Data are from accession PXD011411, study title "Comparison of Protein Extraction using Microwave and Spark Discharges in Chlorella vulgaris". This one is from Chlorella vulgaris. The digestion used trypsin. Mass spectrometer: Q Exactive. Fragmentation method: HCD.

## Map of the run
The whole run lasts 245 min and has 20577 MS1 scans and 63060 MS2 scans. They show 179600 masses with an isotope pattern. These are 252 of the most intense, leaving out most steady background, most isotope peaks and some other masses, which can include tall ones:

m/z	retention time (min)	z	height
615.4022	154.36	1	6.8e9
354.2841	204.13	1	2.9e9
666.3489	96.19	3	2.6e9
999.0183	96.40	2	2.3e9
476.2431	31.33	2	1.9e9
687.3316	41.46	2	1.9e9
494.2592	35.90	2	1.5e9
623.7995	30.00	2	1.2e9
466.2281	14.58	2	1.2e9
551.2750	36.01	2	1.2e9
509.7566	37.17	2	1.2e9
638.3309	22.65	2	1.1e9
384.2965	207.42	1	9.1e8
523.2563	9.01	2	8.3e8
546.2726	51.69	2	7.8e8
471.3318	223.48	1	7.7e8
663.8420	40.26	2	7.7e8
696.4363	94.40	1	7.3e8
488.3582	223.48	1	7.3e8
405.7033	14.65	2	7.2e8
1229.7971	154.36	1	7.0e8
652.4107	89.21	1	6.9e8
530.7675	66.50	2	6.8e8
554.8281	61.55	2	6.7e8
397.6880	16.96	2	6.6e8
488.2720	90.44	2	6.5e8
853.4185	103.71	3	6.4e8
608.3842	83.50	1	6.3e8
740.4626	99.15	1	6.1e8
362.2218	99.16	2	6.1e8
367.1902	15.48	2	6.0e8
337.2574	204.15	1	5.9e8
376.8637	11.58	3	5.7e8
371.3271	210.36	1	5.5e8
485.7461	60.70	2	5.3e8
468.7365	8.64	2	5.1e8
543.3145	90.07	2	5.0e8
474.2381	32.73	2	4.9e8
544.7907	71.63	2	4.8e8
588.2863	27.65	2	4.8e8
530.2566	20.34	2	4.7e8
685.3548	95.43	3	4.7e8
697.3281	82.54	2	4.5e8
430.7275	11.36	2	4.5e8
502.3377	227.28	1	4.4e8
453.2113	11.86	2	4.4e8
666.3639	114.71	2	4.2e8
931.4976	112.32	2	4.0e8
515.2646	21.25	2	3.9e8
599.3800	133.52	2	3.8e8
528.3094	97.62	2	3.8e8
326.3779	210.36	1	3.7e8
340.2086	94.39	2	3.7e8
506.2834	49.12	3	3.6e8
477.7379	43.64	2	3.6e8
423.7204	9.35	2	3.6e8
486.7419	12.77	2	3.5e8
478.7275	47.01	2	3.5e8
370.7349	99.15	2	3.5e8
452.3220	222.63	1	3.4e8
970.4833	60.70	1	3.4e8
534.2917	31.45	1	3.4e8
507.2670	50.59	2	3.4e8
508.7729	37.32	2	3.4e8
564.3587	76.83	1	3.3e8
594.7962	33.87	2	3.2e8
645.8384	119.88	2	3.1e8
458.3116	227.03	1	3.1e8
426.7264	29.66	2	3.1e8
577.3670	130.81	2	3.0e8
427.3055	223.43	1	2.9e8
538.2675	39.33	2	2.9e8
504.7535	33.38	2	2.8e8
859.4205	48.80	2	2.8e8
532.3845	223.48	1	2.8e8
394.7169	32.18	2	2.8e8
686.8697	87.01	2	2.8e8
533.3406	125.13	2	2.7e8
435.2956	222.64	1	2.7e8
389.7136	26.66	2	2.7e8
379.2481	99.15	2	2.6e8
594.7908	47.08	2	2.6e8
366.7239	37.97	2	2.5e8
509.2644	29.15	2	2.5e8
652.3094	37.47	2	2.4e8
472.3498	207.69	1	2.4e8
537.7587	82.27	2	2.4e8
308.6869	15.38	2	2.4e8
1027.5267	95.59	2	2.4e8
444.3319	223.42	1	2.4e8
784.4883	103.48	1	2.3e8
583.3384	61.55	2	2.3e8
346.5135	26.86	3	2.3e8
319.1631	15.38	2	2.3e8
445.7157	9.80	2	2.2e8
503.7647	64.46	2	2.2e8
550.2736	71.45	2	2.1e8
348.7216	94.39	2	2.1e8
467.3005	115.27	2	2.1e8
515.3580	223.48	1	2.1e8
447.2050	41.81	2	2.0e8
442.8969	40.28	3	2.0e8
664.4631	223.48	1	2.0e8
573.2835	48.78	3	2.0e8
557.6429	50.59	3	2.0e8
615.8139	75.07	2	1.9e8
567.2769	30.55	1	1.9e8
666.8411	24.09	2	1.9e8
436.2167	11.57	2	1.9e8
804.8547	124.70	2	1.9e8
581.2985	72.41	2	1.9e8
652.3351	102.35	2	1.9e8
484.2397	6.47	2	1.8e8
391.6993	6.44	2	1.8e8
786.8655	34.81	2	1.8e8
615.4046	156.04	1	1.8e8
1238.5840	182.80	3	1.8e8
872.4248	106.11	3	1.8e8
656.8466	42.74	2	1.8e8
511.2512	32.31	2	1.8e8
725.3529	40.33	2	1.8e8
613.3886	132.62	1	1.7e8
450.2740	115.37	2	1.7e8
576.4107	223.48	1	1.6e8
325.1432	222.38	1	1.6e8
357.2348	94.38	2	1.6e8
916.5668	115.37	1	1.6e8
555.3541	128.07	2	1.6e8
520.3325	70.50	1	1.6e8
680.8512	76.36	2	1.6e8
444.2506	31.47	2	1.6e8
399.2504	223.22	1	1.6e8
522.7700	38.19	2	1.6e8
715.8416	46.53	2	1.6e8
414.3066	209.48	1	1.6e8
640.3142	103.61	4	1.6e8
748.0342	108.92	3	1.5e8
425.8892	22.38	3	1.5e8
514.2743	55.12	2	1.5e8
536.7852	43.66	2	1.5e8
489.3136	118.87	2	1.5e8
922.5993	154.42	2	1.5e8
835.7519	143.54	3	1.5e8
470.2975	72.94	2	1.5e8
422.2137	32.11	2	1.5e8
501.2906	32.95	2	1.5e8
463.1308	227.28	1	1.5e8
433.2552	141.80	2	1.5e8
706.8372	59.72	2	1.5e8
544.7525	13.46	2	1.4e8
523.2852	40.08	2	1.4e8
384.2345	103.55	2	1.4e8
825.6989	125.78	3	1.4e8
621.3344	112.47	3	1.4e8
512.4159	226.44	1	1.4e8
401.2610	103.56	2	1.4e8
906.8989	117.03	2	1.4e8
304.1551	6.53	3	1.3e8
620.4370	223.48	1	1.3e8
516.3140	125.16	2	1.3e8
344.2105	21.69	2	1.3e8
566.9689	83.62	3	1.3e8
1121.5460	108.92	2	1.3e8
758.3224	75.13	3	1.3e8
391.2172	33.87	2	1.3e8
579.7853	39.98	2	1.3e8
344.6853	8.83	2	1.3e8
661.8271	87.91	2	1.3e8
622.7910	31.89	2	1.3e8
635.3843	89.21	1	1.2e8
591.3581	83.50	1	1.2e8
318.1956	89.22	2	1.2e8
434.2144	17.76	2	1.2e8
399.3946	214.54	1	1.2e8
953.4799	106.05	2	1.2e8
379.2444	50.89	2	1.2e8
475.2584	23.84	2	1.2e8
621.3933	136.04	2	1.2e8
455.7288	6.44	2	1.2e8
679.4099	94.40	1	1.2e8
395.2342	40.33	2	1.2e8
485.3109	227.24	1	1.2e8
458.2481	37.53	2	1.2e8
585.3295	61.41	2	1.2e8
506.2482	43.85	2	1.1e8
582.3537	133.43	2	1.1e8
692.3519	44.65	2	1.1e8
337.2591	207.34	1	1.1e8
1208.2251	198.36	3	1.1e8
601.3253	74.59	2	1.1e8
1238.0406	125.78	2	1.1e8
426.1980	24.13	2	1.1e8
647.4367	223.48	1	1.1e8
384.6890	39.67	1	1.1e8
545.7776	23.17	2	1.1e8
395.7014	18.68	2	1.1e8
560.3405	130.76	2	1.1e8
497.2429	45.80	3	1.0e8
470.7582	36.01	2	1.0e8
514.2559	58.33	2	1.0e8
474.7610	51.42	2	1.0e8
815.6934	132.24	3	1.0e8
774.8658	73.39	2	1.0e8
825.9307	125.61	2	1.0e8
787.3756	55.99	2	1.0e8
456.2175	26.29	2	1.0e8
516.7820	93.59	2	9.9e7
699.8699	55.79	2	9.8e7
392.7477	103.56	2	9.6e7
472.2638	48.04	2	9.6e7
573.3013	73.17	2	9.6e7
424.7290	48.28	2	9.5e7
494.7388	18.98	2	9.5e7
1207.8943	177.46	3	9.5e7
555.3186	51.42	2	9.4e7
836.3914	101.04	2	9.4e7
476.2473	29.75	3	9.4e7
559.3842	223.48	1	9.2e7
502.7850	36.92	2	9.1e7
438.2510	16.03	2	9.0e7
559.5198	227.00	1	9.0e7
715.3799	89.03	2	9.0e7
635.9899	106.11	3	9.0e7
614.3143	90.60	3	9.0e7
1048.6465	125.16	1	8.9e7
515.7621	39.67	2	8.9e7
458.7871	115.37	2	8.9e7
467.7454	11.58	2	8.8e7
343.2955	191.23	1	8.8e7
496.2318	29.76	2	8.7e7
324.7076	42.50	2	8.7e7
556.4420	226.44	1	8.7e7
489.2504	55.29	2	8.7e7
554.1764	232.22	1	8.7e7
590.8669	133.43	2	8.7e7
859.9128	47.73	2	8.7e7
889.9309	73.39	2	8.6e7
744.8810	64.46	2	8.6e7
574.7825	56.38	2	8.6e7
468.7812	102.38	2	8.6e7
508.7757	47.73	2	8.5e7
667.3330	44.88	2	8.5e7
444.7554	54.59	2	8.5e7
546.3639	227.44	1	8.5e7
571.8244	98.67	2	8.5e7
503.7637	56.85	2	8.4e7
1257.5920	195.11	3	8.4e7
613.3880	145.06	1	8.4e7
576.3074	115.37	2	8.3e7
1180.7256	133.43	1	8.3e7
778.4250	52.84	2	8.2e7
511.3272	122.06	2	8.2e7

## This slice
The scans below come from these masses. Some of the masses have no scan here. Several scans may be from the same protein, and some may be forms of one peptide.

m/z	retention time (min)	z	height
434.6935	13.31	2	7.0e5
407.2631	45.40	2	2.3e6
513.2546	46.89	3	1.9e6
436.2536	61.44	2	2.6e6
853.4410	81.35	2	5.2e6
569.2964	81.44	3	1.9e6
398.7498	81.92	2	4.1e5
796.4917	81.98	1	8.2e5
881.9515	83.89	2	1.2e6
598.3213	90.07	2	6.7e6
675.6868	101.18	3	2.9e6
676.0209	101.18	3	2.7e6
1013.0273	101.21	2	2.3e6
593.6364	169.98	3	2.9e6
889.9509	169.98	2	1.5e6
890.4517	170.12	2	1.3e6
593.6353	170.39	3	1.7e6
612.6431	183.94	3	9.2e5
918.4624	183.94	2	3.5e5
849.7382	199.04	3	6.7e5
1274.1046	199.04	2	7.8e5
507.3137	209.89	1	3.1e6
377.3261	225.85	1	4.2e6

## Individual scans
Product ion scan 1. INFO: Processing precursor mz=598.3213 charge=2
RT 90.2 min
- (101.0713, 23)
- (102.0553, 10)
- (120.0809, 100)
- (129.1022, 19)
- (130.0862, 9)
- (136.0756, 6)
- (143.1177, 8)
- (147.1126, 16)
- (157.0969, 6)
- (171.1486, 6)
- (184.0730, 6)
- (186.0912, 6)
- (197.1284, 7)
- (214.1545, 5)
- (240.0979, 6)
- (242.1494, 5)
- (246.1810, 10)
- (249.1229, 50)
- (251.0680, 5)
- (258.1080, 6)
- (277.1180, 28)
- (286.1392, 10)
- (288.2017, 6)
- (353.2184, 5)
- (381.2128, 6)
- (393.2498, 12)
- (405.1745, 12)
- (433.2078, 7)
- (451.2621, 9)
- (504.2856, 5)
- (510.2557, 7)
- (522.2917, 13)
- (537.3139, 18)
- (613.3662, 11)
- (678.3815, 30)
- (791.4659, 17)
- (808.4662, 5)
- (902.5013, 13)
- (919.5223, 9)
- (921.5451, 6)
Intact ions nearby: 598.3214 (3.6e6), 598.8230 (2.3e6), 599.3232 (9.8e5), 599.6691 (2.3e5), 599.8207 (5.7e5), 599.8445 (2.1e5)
Fragment assignments: imm(Q) (101.0713) | imm(E) (102.0553) | imm(F) (120.0809) | y1-H2O (129.1022) | y1-NH3 (130.0862) | y1 (147.1126) | internal GV (157.0969) | internal QL-CO (214.1545) | internal EQ-H2O (240.0979) | internal QL (242.1494) | y2 (246.1810) | a2 (249.1229) | internal EQ (258.1080) | b2 (277.1180) | internal GVE (286.1392) | y3 (393.2498) | b3 (405.1745) | internal GVEF (433.2078) | y8-H2O^2 (451.2621) | y4-H2O (504.2856) | y4 (522.2917) | y6 (678.3815) | y7 (791.4659) | y8-NH3 (902.5013) | y8 (919.5223)
Top candidate: FEQLGVEFVK
Conf.: 99%

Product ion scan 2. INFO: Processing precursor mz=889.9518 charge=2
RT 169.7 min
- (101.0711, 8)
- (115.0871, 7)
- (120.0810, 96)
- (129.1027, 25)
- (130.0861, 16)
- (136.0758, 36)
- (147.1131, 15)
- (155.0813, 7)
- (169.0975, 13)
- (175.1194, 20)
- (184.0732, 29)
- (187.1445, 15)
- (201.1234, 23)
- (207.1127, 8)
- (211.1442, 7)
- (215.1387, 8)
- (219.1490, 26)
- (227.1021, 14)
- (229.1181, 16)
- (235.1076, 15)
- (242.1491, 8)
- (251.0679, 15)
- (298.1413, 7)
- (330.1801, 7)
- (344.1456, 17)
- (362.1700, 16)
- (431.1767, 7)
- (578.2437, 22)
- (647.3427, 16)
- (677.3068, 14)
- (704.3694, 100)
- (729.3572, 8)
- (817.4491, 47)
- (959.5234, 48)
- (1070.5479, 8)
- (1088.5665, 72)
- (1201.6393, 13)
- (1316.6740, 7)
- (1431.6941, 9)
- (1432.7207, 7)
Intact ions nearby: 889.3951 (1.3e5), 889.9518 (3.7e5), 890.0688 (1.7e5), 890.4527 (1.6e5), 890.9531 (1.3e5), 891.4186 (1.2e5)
Fragment assignments: imm(F) (120.0810) | y1 (175.1194) | internal SL (201.1234) | a2 (207.1127) | internal LD (229.1181) | b2 (235.1076) | internal AIG (242.1491) | b3-H2O (330.1801) | internal LDD (344.1456) | internal SLDD (431.1767) | b5 (578.2437) | y7 (647.3427) | y8 (704.3694) | y9 (817.4491) | y11 (959.5234) | y12-H2O (1070.5479) | y12 (1088.5665) | y13 (1201.6393) | y14 (1316.6740) | y15 (1431.6941)
Top candidate: FSLDDIEAAIGAATSAAR
Conf.: 99%

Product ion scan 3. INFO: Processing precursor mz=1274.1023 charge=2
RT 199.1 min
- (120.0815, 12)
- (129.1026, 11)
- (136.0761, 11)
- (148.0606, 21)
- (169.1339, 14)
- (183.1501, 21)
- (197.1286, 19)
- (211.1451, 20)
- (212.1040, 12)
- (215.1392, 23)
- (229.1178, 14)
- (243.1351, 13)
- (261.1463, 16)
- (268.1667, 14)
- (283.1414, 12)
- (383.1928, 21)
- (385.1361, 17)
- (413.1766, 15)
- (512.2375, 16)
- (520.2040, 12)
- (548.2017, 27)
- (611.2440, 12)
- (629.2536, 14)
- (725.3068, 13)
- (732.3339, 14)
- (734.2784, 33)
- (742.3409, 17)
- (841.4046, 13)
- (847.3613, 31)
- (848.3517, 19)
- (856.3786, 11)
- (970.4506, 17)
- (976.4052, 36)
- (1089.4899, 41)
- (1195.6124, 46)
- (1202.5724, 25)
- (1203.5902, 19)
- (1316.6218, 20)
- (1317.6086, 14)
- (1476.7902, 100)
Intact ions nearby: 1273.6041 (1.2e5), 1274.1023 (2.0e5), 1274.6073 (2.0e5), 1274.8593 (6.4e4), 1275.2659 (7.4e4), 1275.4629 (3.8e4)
Fragment assignments: imm(Y) (136.0761) | y1 (148.0606) | y2-H2O (243.1351) | y2 (261.1463) | b4 (385.1361) | internal PNNS (413.1766) | a5 (520.2040) | b5 (548.2017) | internal PNNSSE (629.2536) | internal PDGYWI (732.3339) | b6 (734.2784) | b7 (847.3613) | b8 (976.4052) | b9 (1089.4899) | b10 (1202.5724) | b11 (1316.6218)
Top candidate: DPDGYWIEILNPNNSSELVEIE selected as M+1
Conf.: 85%

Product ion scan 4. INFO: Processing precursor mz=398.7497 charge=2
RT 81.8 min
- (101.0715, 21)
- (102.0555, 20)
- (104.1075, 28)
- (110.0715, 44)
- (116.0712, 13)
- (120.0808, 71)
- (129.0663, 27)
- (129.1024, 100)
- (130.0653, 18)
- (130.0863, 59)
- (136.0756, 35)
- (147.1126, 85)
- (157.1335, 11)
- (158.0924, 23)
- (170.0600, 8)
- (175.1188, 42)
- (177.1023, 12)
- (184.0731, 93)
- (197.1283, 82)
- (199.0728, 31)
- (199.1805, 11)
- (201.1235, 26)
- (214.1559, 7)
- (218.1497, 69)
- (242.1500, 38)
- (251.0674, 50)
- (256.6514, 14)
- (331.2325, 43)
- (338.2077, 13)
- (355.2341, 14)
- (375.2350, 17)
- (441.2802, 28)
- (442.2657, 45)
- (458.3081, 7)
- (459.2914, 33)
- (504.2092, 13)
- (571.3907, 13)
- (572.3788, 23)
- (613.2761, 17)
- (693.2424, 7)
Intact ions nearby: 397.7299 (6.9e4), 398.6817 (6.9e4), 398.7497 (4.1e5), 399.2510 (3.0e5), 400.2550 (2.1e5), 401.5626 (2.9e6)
Fragment assignments: imm(Q) (101.0715) | y1-H2O (129.1024) | y1-NH3 (130.0863) | y1 (147.1126) | a2 (197.1283) | y2-NH3 (201.1235) | y2 (218.1497) | y3 (331.2325) | b3 (338.2077) | internal IIQ (355.2341) | y4-H2O (441.2802) | y4-NH3 (442.2657) | y4 (459.2914) | y5 (572.3788)
Top candidate: [Gln->pyro-Glu]-QIIQLAK
Conf.: 99%

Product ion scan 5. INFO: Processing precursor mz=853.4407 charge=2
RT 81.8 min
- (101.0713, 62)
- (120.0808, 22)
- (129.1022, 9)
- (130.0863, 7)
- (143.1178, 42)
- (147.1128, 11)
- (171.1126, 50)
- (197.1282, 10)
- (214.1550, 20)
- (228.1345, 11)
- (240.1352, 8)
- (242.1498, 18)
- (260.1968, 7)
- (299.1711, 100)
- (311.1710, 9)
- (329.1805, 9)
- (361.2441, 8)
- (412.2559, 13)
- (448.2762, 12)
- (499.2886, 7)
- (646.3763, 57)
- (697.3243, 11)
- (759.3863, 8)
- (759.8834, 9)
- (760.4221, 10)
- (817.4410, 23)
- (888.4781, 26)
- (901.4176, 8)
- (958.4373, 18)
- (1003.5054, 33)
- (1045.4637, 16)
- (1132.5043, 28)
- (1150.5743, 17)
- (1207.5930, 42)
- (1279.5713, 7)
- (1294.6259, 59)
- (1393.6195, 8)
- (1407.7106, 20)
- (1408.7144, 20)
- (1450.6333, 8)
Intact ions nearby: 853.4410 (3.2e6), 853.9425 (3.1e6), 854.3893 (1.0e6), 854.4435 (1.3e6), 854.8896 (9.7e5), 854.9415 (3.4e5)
Fragment assignments: imm(Q) (101.0713) | imm(F) (120.0808) | y1-H2O (129.1022) | y1-NH3 (130.0863) | a2 (143.1178) | y1 (147.1128) | b2 (171.1126) | internal QL-CO (214.1550) | internal VQ (228.1345) | internal QL (242.1498) | y2 (260.1968) | b3 (299.1711) | internal QLS-H2O (311.1710) | internal QLS (329.1805) | y3 (361.2441) | b4 (412.2559) | y4 (448.2762) | b5 (499.2886) | y6 (646.3763) | y15-H2O^2 (759.3863) | y15-H2O^2 13C (759.8834) | y7 (760.4221) | y8 (817.4410) | y9 (888.4781) | y10 (1003.5054) | y11 (1150.5743) | y12 (1207.5930) | y13 (1294.6259) | y14 (1407.7106) | y14 13C (1408.7144)
Top candidate: AVQLSGFDAGNPTSTIK
Conf.: 99%
Another precursor seems to contribute: GSLGGGFSSGGFSGGSFSR/2 at m/z 854.39, with y7 (697.3243) | y9 (901.4176) | y10 (958.4373) | y11 (1045.4637) | y12 (1132.5043) | y13 (1279.5713) | y15 (1393.6195) | y16 (1450.6333)

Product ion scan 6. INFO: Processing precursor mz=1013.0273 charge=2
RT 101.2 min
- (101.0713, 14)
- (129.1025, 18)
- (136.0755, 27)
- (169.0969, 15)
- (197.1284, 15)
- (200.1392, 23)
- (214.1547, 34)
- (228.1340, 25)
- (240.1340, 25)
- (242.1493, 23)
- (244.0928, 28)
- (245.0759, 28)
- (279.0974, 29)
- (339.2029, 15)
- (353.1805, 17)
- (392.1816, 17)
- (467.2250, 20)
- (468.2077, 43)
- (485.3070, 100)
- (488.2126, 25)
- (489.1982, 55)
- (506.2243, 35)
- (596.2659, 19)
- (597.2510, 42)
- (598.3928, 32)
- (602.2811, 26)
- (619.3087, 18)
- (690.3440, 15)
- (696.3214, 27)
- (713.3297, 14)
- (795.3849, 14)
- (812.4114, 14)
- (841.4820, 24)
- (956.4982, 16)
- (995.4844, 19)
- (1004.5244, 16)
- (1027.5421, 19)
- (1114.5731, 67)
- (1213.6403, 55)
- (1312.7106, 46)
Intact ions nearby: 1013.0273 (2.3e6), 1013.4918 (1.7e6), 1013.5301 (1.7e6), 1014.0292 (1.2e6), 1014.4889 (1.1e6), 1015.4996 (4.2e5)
Fragment assignments: a1 (101.0713) | y1-H2O (129.1025) | internal PA (169.0969) | a2 (214.1547) | internal PAA (240.1340) | b2 (242.1493) | internal GAD (244.0928) | internal DE (245.0759) | internal PAAV (339.2029) | b4-NH3 (353.1805) | b5-H2O (467.2250) | b5-NH3 (468.2077) | y5 (485.3070) | b6-H2O (596.2659) | b6-NH3 (597.2510) | y6 (598.3928) | b7-NH3 (696.3214) | b8-NH3 (795.3849) | b8 (812.4114) | y9 (841.4820) | y10 (956.4982) | y11 (1027.5421) | y12 (1114.5731) | y13 (1213.6403) | y14 (1312.7106)
Top candidate: QLGADEVVVSADGADLPAAVK
Conf.: 90%

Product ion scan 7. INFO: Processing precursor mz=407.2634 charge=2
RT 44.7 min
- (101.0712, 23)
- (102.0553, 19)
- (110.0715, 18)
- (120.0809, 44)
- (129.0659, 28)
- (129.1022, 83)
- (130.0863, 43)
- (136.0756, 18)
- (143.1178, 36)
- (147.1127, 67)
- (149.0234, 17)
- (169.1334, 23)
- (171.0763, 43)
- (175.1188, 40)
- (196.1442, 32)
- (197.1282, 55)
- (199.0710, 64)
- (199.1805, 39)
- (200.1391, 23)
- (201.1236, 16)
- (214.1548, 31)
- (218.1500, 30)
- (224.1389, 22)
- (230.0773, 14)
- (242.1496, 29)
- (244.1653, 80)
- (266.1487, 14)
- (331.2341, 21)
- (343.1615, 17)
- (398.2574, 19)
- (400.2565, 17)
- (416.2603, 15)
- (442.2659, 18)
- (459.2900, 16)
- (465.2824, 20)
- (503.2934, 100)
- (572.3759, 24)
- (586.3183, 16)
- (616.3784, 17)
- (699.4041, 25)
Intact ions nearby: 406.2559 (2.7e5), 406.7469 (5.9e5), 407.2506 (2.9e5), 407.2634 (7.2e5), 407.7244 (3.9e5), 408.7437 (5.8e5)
Against scan 4, the neutral mass is about 17.03 Da heavier. Shared peaks include that scan's y1, y2, y3, y4 and y5.
Fragment assignments: a1 (101.0712) | y1-H2O (129.1022) | y1-NH3 (130.0863) | y1 (147.1127) | y2-H2O (200.1391) | y2-NH3 (201.1236) | a2 (214.1548) | y2 (218.1500) | b2-H2O (224.1389) | b2 (242.1496) | y3 (331.2341) | prec-H2O^2 (398.2574) | y4-NH3 (442.2659) | y4 (459.2900) | b4-H2O (465.2824) | y5 (572.3759)
Top candidate: QIIQLAK
Conf.: 99%

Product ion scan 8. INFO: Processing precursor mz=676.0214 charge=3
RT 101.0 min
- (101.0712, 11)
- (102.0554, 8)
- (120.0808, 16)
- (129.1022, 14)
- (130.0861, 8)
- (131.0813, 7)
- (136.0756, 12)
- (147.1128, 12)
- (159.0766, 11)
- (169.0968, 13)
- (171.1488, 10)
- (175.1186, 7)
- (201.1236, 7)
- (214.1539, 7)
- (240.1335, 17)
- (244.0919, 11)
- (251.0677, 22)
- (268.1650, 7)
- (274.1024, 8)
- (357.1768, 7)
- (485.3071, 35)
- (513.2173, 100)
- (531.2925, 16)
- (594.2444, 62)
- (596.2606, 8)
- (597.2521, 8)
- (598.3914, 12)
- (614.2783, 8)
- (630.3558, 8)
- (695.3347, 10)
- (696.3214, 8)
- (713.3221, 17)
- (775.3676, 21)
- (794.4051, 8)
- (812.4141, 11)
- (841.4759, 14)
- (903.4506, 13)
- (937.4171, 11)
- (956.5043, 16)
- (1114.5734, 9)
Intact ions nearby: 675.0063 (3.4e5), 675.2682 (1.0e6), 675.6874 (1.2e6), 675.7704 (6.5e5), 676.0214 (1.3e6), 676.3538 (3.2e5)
Fragment assignments: a1 (101.0712) | imm(E) (102.0554) | y1-H2O (129.1022) | y1-NH3 (130.0861) | y1 (147.1128) | a2 (214.1539) | internal PAA (240.1335) | internal GAD (244.0919) | internal SAD (274.1024) | internal LGAD (357.1768) | y5 (485.3071) | b6-NH3 (597.2521) | y6 (598.3914) | b6 (614.2783) | b7-H2O (695.3347) | b7-NH3 (696.3214) | b8-H2O (794.4051) | b8 (812.4141) | y9 (841.4759) | y10 (956.5043) | y12 (1114.5734)
Top candidate: QLGADEVVVSADGADLPAAVK selected as M+1
Conf.: 90%

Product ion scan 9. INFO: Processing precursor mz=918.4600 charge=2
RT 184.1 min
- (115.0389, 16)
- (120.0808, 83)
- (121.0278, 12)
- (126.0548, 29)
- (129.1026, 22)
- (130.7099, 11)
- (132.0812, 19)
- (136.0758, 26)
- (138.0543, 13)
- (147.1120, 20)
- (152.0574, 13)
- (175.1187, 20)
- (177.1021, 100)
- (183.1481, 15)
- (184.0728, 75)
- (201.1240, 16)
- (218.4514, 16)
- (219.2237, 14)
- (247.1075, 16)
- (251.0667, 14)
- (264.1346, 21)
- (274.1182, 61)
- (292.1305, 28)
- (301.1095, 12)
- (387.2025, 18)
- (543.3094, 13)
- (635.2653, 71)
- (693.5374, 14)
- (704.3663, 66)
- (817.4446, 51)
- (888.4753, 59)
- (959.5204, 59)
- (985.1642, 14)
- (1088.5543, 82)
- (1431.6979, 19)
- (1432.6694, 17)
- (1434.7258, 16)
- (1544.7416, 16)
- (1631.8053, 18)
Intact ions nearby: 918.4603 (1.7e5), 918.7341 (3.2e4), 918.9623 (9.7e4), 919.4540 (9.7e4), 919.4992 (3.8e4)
Relative to scan 2, the neutral mass is about 57.02 Da heavier. Recurring here: scan 2's y1, y8, y9, y11, y12 and y15. Shifted by that mass: that scan's b2 to 292.1305, b5 to 635.2653.
Fragment assignments: imm(F) (120.0808) | y1 (175.1187) | a1 (177.1021) | internal SL (201.1240) | a2 (264.1346) | b2-H2O (274.1182) | b2 (292.1305) | b3-H2O (387.2025) | b5 (635.2653) | y8 (704.3663) | y9 (817.4446) | y10 (888.4753) | y11 (959.5204) | y12 (1088.5543) | y15 (1431.6979) | b14 (1432.6694) | y17 (1631.8053)
Top candidate: [Carbamidomethyl]-FSLDDIEAAIGAATSAAR
Conf.: 85%

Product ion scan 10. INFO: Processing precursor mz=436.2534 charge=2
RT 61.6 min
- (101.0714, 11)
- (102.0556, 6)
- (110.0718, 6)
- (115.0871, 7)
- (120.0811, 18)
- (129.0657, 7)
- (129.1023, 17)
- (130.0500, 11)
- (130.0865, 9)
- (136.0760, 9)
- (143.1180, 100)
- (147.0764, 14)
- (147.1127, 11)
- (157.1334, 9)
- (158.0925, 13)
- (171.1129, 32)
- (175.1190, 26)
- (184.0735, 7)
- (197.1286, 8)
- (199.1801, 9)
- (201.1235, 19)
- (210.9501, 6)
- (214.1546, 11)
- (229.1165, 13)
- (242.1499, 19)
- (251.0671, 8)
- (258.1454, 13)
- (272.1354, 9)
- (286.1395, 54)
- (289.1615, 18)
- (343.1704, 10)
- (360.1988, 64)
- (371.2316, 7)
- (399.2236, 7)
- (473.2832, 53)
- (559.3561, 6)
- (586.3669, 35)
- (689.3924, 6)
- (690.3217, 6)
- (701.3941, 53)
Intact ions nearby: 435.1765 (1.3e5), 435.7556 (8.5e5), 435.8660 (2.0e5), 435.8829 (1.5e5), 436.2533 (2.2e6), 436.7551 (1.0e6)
Fragment assignments: internal AG-CO (101.0714) | internal AG (129.0657) | a2 (143.1180) | y1-NH3 (158.0925) | b2 (171.1129) | y1 (175.1190) | internal ID-CO (201.1235) | internal ID (229.1165) | internal IAG (242.1499) | a3 (258.1454) | y3-NH3 (272.1354) | b3 (286.1395) | y3 (289.1615) | y4-NH3 (343.1704) | y4 (360.1988) | a4 (371.2316) | b4 (399.2236) | y5 (473.2832) | y6 (586.3669) | y7 (701.3941)
Top candidate: GIDLIAGGR
Conf.: 99%

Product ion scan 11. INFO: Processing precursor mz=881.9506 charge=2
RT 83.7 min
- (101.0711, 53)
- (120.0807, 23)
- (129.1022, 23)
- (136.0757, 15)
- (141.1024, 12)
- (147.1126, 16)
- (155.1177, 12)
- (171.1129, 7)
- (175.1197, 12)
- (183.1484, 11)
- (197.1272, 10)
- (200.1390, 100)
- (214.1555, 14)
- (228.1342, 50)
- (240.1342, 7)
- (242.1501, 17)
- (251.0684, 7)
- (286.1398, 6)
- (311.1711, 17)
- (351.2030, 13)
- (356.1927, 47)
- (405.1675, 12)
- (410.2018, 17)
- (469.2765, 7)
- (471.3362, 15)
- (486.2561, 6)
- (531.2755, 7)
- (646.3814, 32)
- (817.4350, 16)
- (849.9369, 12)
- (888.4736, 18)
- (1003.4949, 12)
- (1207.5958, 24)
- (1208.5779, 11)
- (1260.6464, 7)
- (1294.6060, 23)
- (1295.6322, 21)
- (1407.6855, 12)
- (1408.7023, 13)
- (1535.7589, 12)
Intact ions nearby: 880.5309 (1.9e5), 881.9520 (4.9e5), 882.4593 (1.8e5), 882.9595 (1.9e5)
Against scan 5, the neutral mass is about 57.02 Da heavier. Recurring here: scan 5's y1, y6, y8, y9, y12, y13 and y14. Shifted by that mass: that scan's b2 to 228.1342, b3 to 356.1927, b4 to 469.2765.
Fragment assignments: a1 (101.0711) | imm(F) (120.0807) | y1-H2O (129.1022) | y1 (147.1126) | a2 (200.1390) | internal QL-CO (214.1555) | b2 (228.1342) | internal QL (242.1501) | internal PTS (286.1398) | b3 (356.1927) | b4 (469.2765) | y6 (646.3814) | y8 (817.4350) | y9 (888.4736) | b10 (1003.4949) | y12 (1207.5958) | y13 (1294.6060) | y14 (1407.6855) | y15 (1535.7589)
Top candidate: [Carbamidomethyl]-AVQLSGFDAGNPTSTIK
Conf.: 70%

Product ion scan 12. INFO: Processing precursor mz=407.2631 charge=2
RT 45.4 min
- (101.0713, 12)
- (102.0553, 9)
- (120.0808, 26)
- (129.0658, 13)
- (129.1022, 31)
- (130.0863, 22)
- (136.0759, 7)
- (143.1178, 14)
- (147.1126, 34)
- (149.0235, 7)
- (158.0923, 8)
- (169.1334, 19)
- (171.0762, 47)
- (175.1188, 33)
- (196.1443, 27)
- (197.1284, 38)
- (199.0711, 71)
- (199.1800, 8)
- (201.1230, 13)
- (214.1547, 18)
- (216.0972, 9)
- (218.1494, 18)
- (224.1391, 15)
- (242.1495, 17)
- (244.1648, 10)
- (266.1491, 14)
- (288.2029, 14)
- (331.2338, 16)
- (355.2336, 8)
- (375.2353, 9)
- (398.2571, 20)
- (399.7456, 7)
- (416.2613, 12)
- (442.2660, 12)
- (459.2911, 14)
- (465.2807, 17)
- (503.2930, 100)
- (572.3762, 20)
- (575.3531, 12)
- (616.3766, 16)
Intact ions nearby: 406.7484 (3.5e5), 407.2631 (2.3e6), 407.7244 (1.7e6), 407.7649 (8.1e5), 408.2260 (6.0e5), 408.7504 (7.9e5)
Same precursor as scan 7. Recurring here: that scan's b2, y1, y2, y3, y4 and y5.
Fragment assignments: a1 (101.0713) | y1-H2O (129.1022) | y1-NH3 (130.0863) | y1 (147.1126) | y2-NH3 (201.1230) | a2 (214.1547) | y2 (218.1494) | b2-H2O (224.1391) | b2 (242.1495) | y3 (331.2338) | b3 (355.2336) | prec-H2O^2 (398.2571) | y4-NH3 (442.2660) | y4 (459.2911) | b4-H2O (465.2807) | y5 (572.3762)
Top candidate: QIIQLAK
Conf.: 99%

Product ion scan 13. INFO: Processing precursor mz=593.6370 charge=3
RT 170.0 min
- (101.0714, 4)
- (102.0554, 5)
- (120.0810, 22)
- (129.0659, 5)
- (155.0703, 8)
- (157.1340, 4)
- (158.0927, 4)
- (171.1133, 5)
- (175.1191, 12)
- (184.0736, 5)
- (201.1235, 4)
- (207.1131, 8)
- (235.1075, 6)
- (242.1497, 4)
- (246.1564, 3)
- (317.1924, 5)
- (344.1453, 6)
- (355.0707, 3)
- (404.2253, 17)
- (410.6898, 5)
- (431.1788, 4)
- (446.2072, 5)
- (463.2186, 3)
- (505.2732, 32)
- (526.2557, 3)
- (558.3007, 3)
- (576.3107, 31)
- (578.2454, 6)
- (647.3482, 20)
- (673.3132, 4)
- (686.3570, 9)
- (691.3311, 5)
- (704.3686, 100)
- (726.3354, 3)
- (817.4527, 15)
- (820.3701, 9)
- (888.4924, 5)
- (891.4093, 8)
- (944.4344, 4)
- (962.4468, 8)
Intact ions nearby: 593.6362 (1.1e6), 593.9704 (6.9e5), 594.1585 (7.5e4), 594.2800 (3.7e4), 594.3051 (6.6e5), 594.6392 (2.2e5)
Same neutral mass as scan 2, at another charge and at about the same time. Recurring here: scan 2's b2, b5, y1, y7, y8 and y9.
Fragment assignments: internal GA-CO (101.0714) | imm(E) (102.0554) | imm(F) (120.0810) | internal GA (129.0659) | y1-NH3 (158.0927) | internal IG (171.1133) | y1 (175.1191) | internal SL (201.1235) | a2 (207.1131) | b2 (235.1075) | internal AIG (242.1497) | y2 (246.1564) | y3 (317.1924) | internal LDD (344.1453) | y4 (404.2253) | internal SLDD (431.1788) | b4 (463.2186) | y5 (505.2732) | y6-H2O (558.3007) | y6 (576.3107) | b5 (578.2454) | y7 (647.3482) | b6-H2O (673.3132) | y8-H2O (686.3570) | b6 (691.3311) | y8 (704.3686) | y9 (817.4527) | b7 (820.3701) | y10 (888.4924) | b8 (891.4093) | b9-H2O (944.4344) | b9 (962.4468)
Top candidate: FSLDDIEAAIGAATSAAR
Conf.: 99%

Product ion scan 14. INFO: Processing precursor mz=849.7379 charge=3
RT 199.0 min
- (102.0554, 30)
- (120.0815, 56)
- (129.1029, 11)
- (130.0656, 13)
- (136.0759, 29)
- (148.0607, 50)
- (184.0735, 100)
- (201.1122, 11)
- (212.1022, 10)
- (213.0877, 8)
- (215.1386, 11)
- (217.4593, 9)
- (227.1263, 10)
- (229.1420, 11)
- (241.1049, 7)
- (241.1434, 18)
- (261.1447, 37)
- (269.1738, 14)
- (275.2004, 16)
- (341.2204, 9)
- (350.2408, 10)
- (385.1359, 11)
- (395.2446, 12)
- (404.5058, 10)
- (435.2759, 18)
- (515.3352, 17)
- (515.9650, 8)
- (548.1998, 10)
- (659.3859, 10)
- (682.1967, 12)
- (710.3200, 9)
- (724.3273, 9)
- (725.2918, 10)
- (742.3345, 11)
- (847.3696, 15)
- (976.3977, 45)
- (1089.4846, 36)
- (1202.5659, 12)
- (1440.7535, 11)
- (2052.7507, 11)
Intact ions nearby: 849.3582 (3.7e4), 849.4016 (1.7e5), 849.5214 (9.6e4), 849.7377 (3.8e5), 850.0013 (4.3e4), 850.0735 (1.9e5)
Fragment assignments: imm(E) (102.0554) | imm(Y) (136.0759) | y1 (148.0607) | b2 (213.0877) | y2 (261.1447) | internal ILN (341.2204) | b4 (385.1359) | b5 (548.1998) | b7 (847.3696) | b8 (976.3977) | b9 (1089.4846) | b10 (1202.5659)
Top candidate: DPDGYWIEILNPNNSSELVEIE selected as M+1
Conf.: 85%

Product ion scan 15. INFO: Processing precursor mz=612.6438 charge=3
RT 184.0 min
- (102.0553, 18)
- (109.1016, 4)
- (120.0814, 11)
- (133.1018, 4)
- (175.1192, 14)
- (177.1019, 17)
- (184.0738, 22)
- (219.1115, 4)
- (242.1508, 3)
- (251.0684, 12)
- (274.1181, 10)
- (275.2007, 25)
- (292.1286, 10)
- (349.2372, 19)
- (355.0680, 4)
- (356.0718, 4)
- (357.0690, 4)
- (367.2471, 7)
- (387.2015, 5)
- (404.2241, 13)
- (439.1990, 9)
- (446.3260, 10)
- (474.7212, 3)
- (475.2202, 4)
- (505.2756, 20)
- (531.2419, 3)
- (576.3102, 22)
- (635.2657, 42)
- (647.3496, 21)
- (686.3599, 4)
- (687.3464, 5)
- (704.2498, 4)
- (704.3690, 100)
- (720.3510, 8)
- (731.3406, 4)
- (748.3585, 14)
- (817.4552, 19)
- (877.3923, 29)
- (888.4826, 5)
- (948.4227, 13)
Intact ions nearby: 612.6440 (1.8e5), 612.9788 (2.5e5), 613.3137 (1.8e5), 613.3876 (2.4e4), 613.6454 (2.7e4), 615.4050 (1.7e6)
Same neutral mass as scan 9, in a different charge state and at about the same time. Recurring here: that scan's b2, b5, y1, y8, y9 and y10.
Fragment assignments: imm(E) (102.0553) | imm(F) (120.0814) | y1 (175.1192) | a1 (177.1019) | internal AIG (242.1508) | b2-H2O (274.1181) | b2 (292.1286) | b3-H2O (387.2015) | y4 (404.2241) | y5 (505.2756) | y6 (576.3102) | b5 (635.2657) | y7 (647.3496) | y8-H2O (686.3599) | y8-NH3 (687.3464) | y8 (704.3690) | b6 (748.3585) | y9 (817.4552) | b7 (877.3923) | y10 (888.4826) | b8 (948.4227)
Top candidate: [Carbamidomethyl]-FSLDDIEAAIGAATSAAR
Conf.: 75%

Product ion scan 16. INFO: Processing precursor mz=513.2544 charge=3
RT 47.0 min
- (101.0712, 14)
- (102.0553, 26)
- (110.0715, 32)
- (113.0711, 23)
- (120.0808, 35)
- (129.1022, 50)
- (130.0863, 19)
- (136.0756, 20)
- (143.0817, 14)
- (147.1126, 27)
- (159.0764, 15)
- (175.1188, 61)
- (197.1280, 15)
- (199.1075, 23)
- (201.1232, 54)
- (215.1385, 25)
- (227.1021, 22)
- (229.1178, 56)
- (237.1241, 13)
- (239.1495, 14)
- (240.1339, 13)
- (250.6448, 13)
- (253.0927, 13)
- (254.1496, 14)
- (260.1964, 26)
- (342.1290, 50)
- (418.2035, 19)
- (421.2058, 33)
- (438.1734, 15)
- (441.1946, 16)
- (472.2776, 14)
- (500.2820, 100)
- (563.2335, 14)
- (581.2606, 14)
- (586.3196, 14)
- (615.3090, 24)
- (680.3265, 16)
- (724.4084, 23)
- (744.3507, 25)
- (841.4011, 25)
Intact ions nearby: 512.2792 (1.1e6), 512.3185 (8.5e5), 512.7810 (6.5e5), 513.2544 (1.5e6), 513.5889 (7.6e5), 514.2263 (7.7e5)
Fragment assignments: a1 (101.0712) | imm(E) (102.0553) | b2-H2O^2 (120.0808) | y1 (175.1188) | b2-H2O (239.1495) | b2-NH3 (240.1339) | y4^2 (250.6448) | internal PED (342.1290) | y7^2 (421.2058) | internal PEDV (441.1946) | y4 (500.2820) | b5-NH3 (581.2606) | y5 (615.3090) | b6-NH3 (680.3265) | y6 (744.3507) | y7 (841.4011)
Top candidate: QKPEDVPEDPVER
Conf.: 90%

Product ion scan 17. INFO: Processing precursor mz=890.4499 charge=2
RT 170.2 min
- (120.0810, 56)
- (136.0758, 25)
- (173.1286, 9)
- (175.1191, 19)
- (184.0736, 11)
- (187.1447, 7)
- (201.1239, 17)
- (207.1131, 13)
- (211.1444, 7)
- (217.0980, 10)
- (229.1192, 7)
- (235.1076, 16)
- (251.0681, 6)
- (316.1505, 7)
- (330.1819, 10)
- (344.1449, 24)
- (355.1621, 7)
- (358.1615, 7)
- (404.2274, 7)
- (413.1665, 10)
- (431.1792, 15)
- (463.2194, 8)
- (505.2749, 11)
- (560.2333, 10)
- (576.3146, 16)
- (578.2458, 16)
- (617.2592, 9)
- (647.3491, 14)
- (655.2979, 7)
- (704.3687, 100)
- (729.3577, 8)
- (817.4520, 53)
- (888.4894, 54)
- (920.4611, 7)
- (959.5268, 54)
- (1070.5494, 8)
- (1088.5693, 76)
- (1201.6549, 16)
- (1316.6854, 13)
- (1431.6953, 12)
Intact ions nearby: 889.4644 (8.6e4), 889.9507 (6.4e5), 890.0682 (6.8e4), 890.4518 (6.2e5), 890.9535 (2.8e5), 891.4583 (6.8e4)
Fragment assignments: imm(F) (120.0810) | internal SL-CO (173.1286) | y1 (175.1191) | internal SL (201.1239) | a2 (207.1131) | b2-H2O (217.0980) | internal LD (229.1192) | b2 (235.1076) | internal SLD (316.1505) | b3-H2O (330.1819) | internal LDD (344.1449) | internal DIE (358.1615) | y4 (404.2274) | internal SLDD (431.1792) | b4 (463.2194) | y5 (505.2749) | b5-H2O (560.2333) | y6 (576.3146) | b5 (578.2458) | y7 (647.3491) | y8 (704.3687) | y9 (817.4520) | y10 (888.4894) | y11 (959.5268) | y12-H2O (1070.5494) | y12 (1088.5693) | y13 (1201.6549) | y14 (1316.6854) | y15 (1431.6953)
Top candidate: FSLDDIEAAIGAATSAAR selected as M+1
Conf.: 99%

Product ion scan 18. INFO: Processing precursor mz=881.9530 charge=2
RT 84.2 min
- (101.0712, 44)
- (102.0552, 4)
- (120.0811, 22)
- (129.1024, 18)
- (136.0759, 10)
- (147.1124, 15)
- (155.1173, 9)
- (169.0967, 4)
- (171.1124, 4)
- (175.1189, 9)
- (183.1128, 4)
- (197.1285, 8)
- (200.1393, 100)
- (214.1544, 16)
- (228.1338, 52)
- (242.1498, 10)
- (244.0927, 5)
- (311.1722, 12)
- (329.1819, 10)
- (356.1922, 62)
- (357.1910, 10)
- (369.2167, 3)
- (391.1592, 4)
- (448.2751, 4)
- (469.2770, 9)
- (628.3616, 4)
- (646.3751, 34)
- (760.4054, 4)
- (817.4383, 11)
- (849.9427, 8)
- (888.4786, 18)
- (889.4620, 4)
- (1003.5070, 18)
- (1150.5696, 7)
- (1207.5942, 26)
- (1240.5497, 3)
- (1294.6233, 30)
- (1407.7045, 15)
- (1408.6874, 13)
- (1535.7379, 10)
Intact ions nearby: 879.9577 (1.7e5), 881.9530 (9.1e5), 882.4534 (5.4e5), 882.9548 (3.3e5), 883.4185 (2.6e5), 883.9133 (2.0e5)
Compared with scan 5, this peptide measures about 57.02 Da heavier. Recurring here: scan 5's y6, y8, y9, y10, y11, y12, y13 and y14. Shifted by that mass: that scan's b2 to 228.1338, b3 to 356.1922, b4 to 469.2770.
Fragment assignments: a1 (101.0712) | imm(F) (120.0811) | y1-H2O (129.1024) | y1 (147.1124) | a2 (200.1393) | internal QL-CO (214.1544) | b2 (228.1338) | internal QL (242.1498) | internal DAG (244.0927) | internal QLS-H2O (311.1722) | internal QLS (329.1819) | b3 (356.1922) | internal GFDA (391.1592) | y4 (448.2751) | b4 (469.2770) | y6-H2O (628.3616) | y6 (646.3751) | y8 (817.4383) | y9 (888.4786) | y10 (1003.5070) | y11 (1150.5696) | y12 (1207.5942) | y13 (1294.6233) | y14 (1407.7045)
Top candidate: [Carbamidomethyl]-AVQLSGFDAGNPTSTIK
Conf.: 70%

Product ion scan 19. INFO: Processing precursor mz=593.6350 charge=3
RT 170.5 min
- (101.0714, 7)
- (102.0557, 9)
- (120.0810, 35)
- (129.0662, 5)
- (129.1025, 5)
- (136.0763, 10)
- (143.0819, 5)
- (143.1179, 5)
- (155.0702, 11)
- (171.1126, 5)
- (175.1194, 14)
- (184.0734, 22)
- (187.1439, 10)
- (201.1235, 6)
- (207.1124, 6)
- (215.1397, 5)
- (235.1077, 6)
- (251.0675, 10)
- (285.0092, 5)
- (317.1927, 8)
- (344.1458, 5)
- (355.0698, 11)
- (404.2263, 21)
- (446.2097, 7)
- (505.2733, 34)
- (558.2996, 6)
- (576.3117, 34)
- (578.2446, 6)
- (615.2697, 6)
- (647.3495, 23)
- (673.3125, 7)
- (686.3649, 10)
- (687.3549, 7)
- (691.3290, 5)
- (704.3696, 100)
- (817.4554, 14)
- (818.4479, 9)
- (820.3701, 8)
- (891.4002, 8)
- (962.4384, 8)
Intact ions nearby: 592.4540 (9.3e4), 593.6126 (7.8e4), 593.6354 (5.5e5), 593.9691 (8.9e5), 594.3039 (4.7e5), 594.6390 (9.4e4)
Same neutral mass as scan 2, at another charge. Recurring here: scan 2's b2, b5, y1, y7, y8 and y9.
Fragment assignments: internal GA-CO (101.0714) | imm(E) (102.0557) | imm(F) (120.0810) | internal GA (129.0662) | internal AA (143.0819) | internal IG-CO (143.1179) | internal IG (171.1126) | y1 (175.1194) | internal SL (201.1235) | a2 (207.1124) | b2 (235.1077) | y3 (317.1927) | internal LDD (344.1458) | y4 (404.2263) | y5 (505.2733) | y6-H2O (558.2996) | y6 (576.3117) | b5 (578.2446) | y7 (647.3495) | b6-H2O (673.3125) | y8-H2O (686.3649) | b6 (691.3290) | y8 (704.3696) | y9 (817.4554) | b7 (820.3701) | b8 (891.4002) | b9 (962.4384)
Top candidate: FSLDDIEAAIGAATSAAR
Conf.: 99%

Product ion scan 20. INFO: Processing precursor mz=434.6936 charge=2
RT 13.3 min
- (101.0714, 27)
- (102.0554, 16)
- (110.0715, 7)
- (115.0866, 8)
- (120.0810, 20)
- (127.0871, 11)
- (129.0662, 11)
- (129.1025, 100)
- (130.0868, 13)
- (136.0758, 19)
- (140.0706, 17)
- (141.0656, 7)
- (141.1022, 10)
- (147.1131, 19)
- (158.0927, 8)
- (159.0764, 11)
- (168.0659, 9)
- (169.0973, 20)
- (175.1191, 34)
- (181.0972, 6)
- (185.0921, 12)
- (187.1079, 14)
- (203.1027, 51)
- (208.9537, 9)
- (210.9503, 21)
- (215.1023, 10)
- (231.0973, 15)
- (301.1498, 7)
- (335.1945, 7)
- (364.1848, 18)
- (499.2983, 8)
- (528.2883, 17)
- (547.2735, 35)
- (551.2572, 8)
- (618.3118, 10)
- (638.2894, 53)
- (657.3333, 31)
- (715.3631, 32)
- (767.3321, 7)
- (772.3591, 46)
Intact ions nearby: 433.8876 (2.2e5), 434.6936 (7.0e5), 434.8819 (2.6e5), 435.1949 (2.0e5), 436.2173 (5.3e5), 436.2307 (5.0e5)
Fragment assignments: imm(E) (102.0554) | imm(F) (120.0810) | y1-NH3 (158.0927) | y1 (175.1191) | a2 (203.1027) | b2 (231.0973) | y4 (551.2572) | y5 (638.2894) | y6 (767.3321)
Top candidate: TESDFNR
Conf.: 80%

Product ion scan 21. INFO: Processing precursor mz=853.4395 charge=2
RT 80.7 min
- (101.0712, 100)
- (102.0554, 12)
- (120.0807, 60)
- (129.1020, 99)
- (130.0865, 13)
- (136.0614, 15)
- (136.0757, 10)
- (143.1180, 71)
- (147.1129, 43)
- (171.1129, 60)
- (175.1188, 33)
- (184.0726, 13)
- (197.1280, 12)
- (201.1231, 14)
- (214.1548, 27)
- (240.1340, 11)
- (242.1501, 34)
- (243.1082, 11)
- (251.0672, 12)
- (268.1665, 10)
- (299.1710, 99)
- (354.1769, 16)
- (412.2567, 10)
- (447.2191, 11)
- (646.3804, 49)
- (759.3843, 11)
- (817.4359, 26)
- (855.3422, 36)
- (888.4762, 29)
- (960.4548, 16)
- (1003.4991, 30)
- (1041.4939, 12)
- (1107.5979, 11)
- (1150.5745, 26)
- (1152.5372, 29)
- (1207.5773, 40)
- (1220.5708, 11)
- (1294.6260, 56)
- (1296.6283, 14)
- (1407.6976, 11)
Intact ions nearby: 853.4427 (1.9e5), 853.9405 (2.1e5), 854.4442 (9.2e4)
Same precursor as scan 5. Shared peaks include that scan's y6, y8, y9, y10, y11, y12, y13 and y14.
Fragment assignments: imm(Q) (101.0712) | imm(F) (120.0807) | y1-H2O (129.1020) | y1-NH3 (130.0865) | a2 (143.1180) | y1 (147.1129) | b2 (171.1129) | internal LS (201.1231) | internal QL-CO (214.1548) | internal QL (242.1501) | internal AGN (243.1082) | b3 (299.1710) | b4 (412.2567) | y6 (646.3804) | y15-H2O^2 (759.3843) | y8 (817.4359) | y9 (888.4762) | y10 (1003.4991) | y11 (1150.5745) | y12 (1207.5773) | y13 (1294.6260) | y14 (1407.6976)
Top candidate: AVQLSGFDAGNPTSTIK
Conf.: 99%

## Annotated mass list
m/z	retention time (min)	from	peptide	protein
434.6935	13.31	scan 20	TESDFNR (uncertain)	Large ribosomal subunit protein uL15/eL18 domain-containing protein (A0A9D4YSW6), if the peptide is right
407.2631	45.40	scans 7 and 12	QIIQLAK	Enoyl reductase (ER) domain-containing protein (A0A9D4TLQ5)
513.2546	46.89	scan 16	QKPEDVPEDPVER	Lactoylglutathione lyase (A0A9D4YVI4)
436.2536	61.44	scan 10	GIDLIAGGR	Large ribosomal subunit protein uL15/eL18 domain-containing protein (A0A9D4YSW6)
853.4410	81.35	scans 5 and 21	AVQLSGFDAGNPTSTIK	Enoyl reductase (ER) domain-containing protein (A0A9D4TLQ5)
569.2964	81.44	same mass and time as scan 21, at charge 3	AVQLSGFDAGNPTSTIK	Enoyl reductase (ER) domain-containing protein (A0A9D4TLQ5)
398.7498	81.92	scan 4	[Gln->pyro-Glu]-QIIQLAK	Enoyl reductase (ER) domain-containing protein (A0A9D4TLQ5)
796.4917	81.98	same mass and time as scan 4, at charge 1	[Gln->pyro-Glu]-QIIQLAK	Enoyl reductase (ER) domain-containing protein (A0A9D4TLQ5)
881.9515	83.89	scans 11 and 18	[Carbamidomethyl]-AVQLSGFDAGNPTSTIK (uncertain)	Enoyl reductase (ER) domain-containing protein (A0A9D4TLQ5), if the peptide is right
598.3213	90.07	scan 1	FEQLGVEFVK	Lactoylglutathione lyase (A0A9D4YVI4)
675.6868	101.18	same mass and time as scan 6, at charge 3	QLGADEVVVSADGADLPAAVK	Enoyl reductase (ER) domain-containing protein (A0A9D4TLQ5)
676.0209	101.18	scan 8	QLGADEVVVSADGADLPAAVK selected as M+1	Enoyl reductase (ER) domain-containing protein (A0A9D4TLQ5)
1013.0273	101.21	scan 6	QLGADEVVVSADGADLPAAVK	Enoyl reductase (ER) domain-containing protein (A0A9D4TLQ5)
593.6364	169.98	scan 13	FSLDDIEAAIGAATSAAR	Enoyl reductase (ER) domain-containing protein (A0A9D4TLQ5)
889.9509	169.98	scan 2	FSLDDIEAAIGAATSAAR	Enoyl reductase (ER) domain-containing protein (A0A9D4TLQ5)
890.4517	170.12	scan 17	FSLDDIEAAIGAATSAAR selected as M+1	Enoyl reductase (ER) domain-containing protein (A0A9D4TLQ5)
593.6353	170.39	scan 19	FSLDDIEAAIGAATSAAR	Enoyl reductase (ER) domain-containing protein (A0A9D4TLQ5)
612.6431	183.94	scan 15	[Carbamidomethyl]-FSLDDIEAAIGAATSAAR (uncertain)	Enoyl reductase (ER) domain-containing protein (A0A9D4TLQ5), if the peptide is right
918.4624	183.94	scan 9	[Carbamidomethyl]-FSLDDIEAAIGAATSAAR	Enoyl reductase (ER) domain-containing protein (A0A9D4TLQ5)
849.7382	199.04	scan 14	DPDGYWIEILNPNNSSELVEIE selected as M+1	Lactoylglutathione lyase (A0A9D4YVI4)
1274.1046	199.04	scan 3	DPDGYWIEILNPNNSSELVEIE selected as M+1	Lactoylglutathione lyase (A0A9D4YVI4)
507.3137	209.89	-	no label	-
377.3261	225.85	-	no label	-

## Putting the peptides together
- Scans 1, 3, 14 and 16: 3 peptides of Lactoylglutathione lyase (D9Q98_007354, A0A9D4YVI4). These scans cover residues 69-81, 136-145 and 160-181 of its 181 residues.
- Scans 2, 4, 5, 6, 7, 8, 9, 12, 13, 17, 19 and 21: 4 peptides of Enoyl reductase (ER) domain-containing protein (D9Q98_005342, A0A9D4TLQ5). These scans cover residues 6-22, 168-174, 195-215 and 314-331 of its 339 residues. Scans 11, 15 and 18 may belong here too.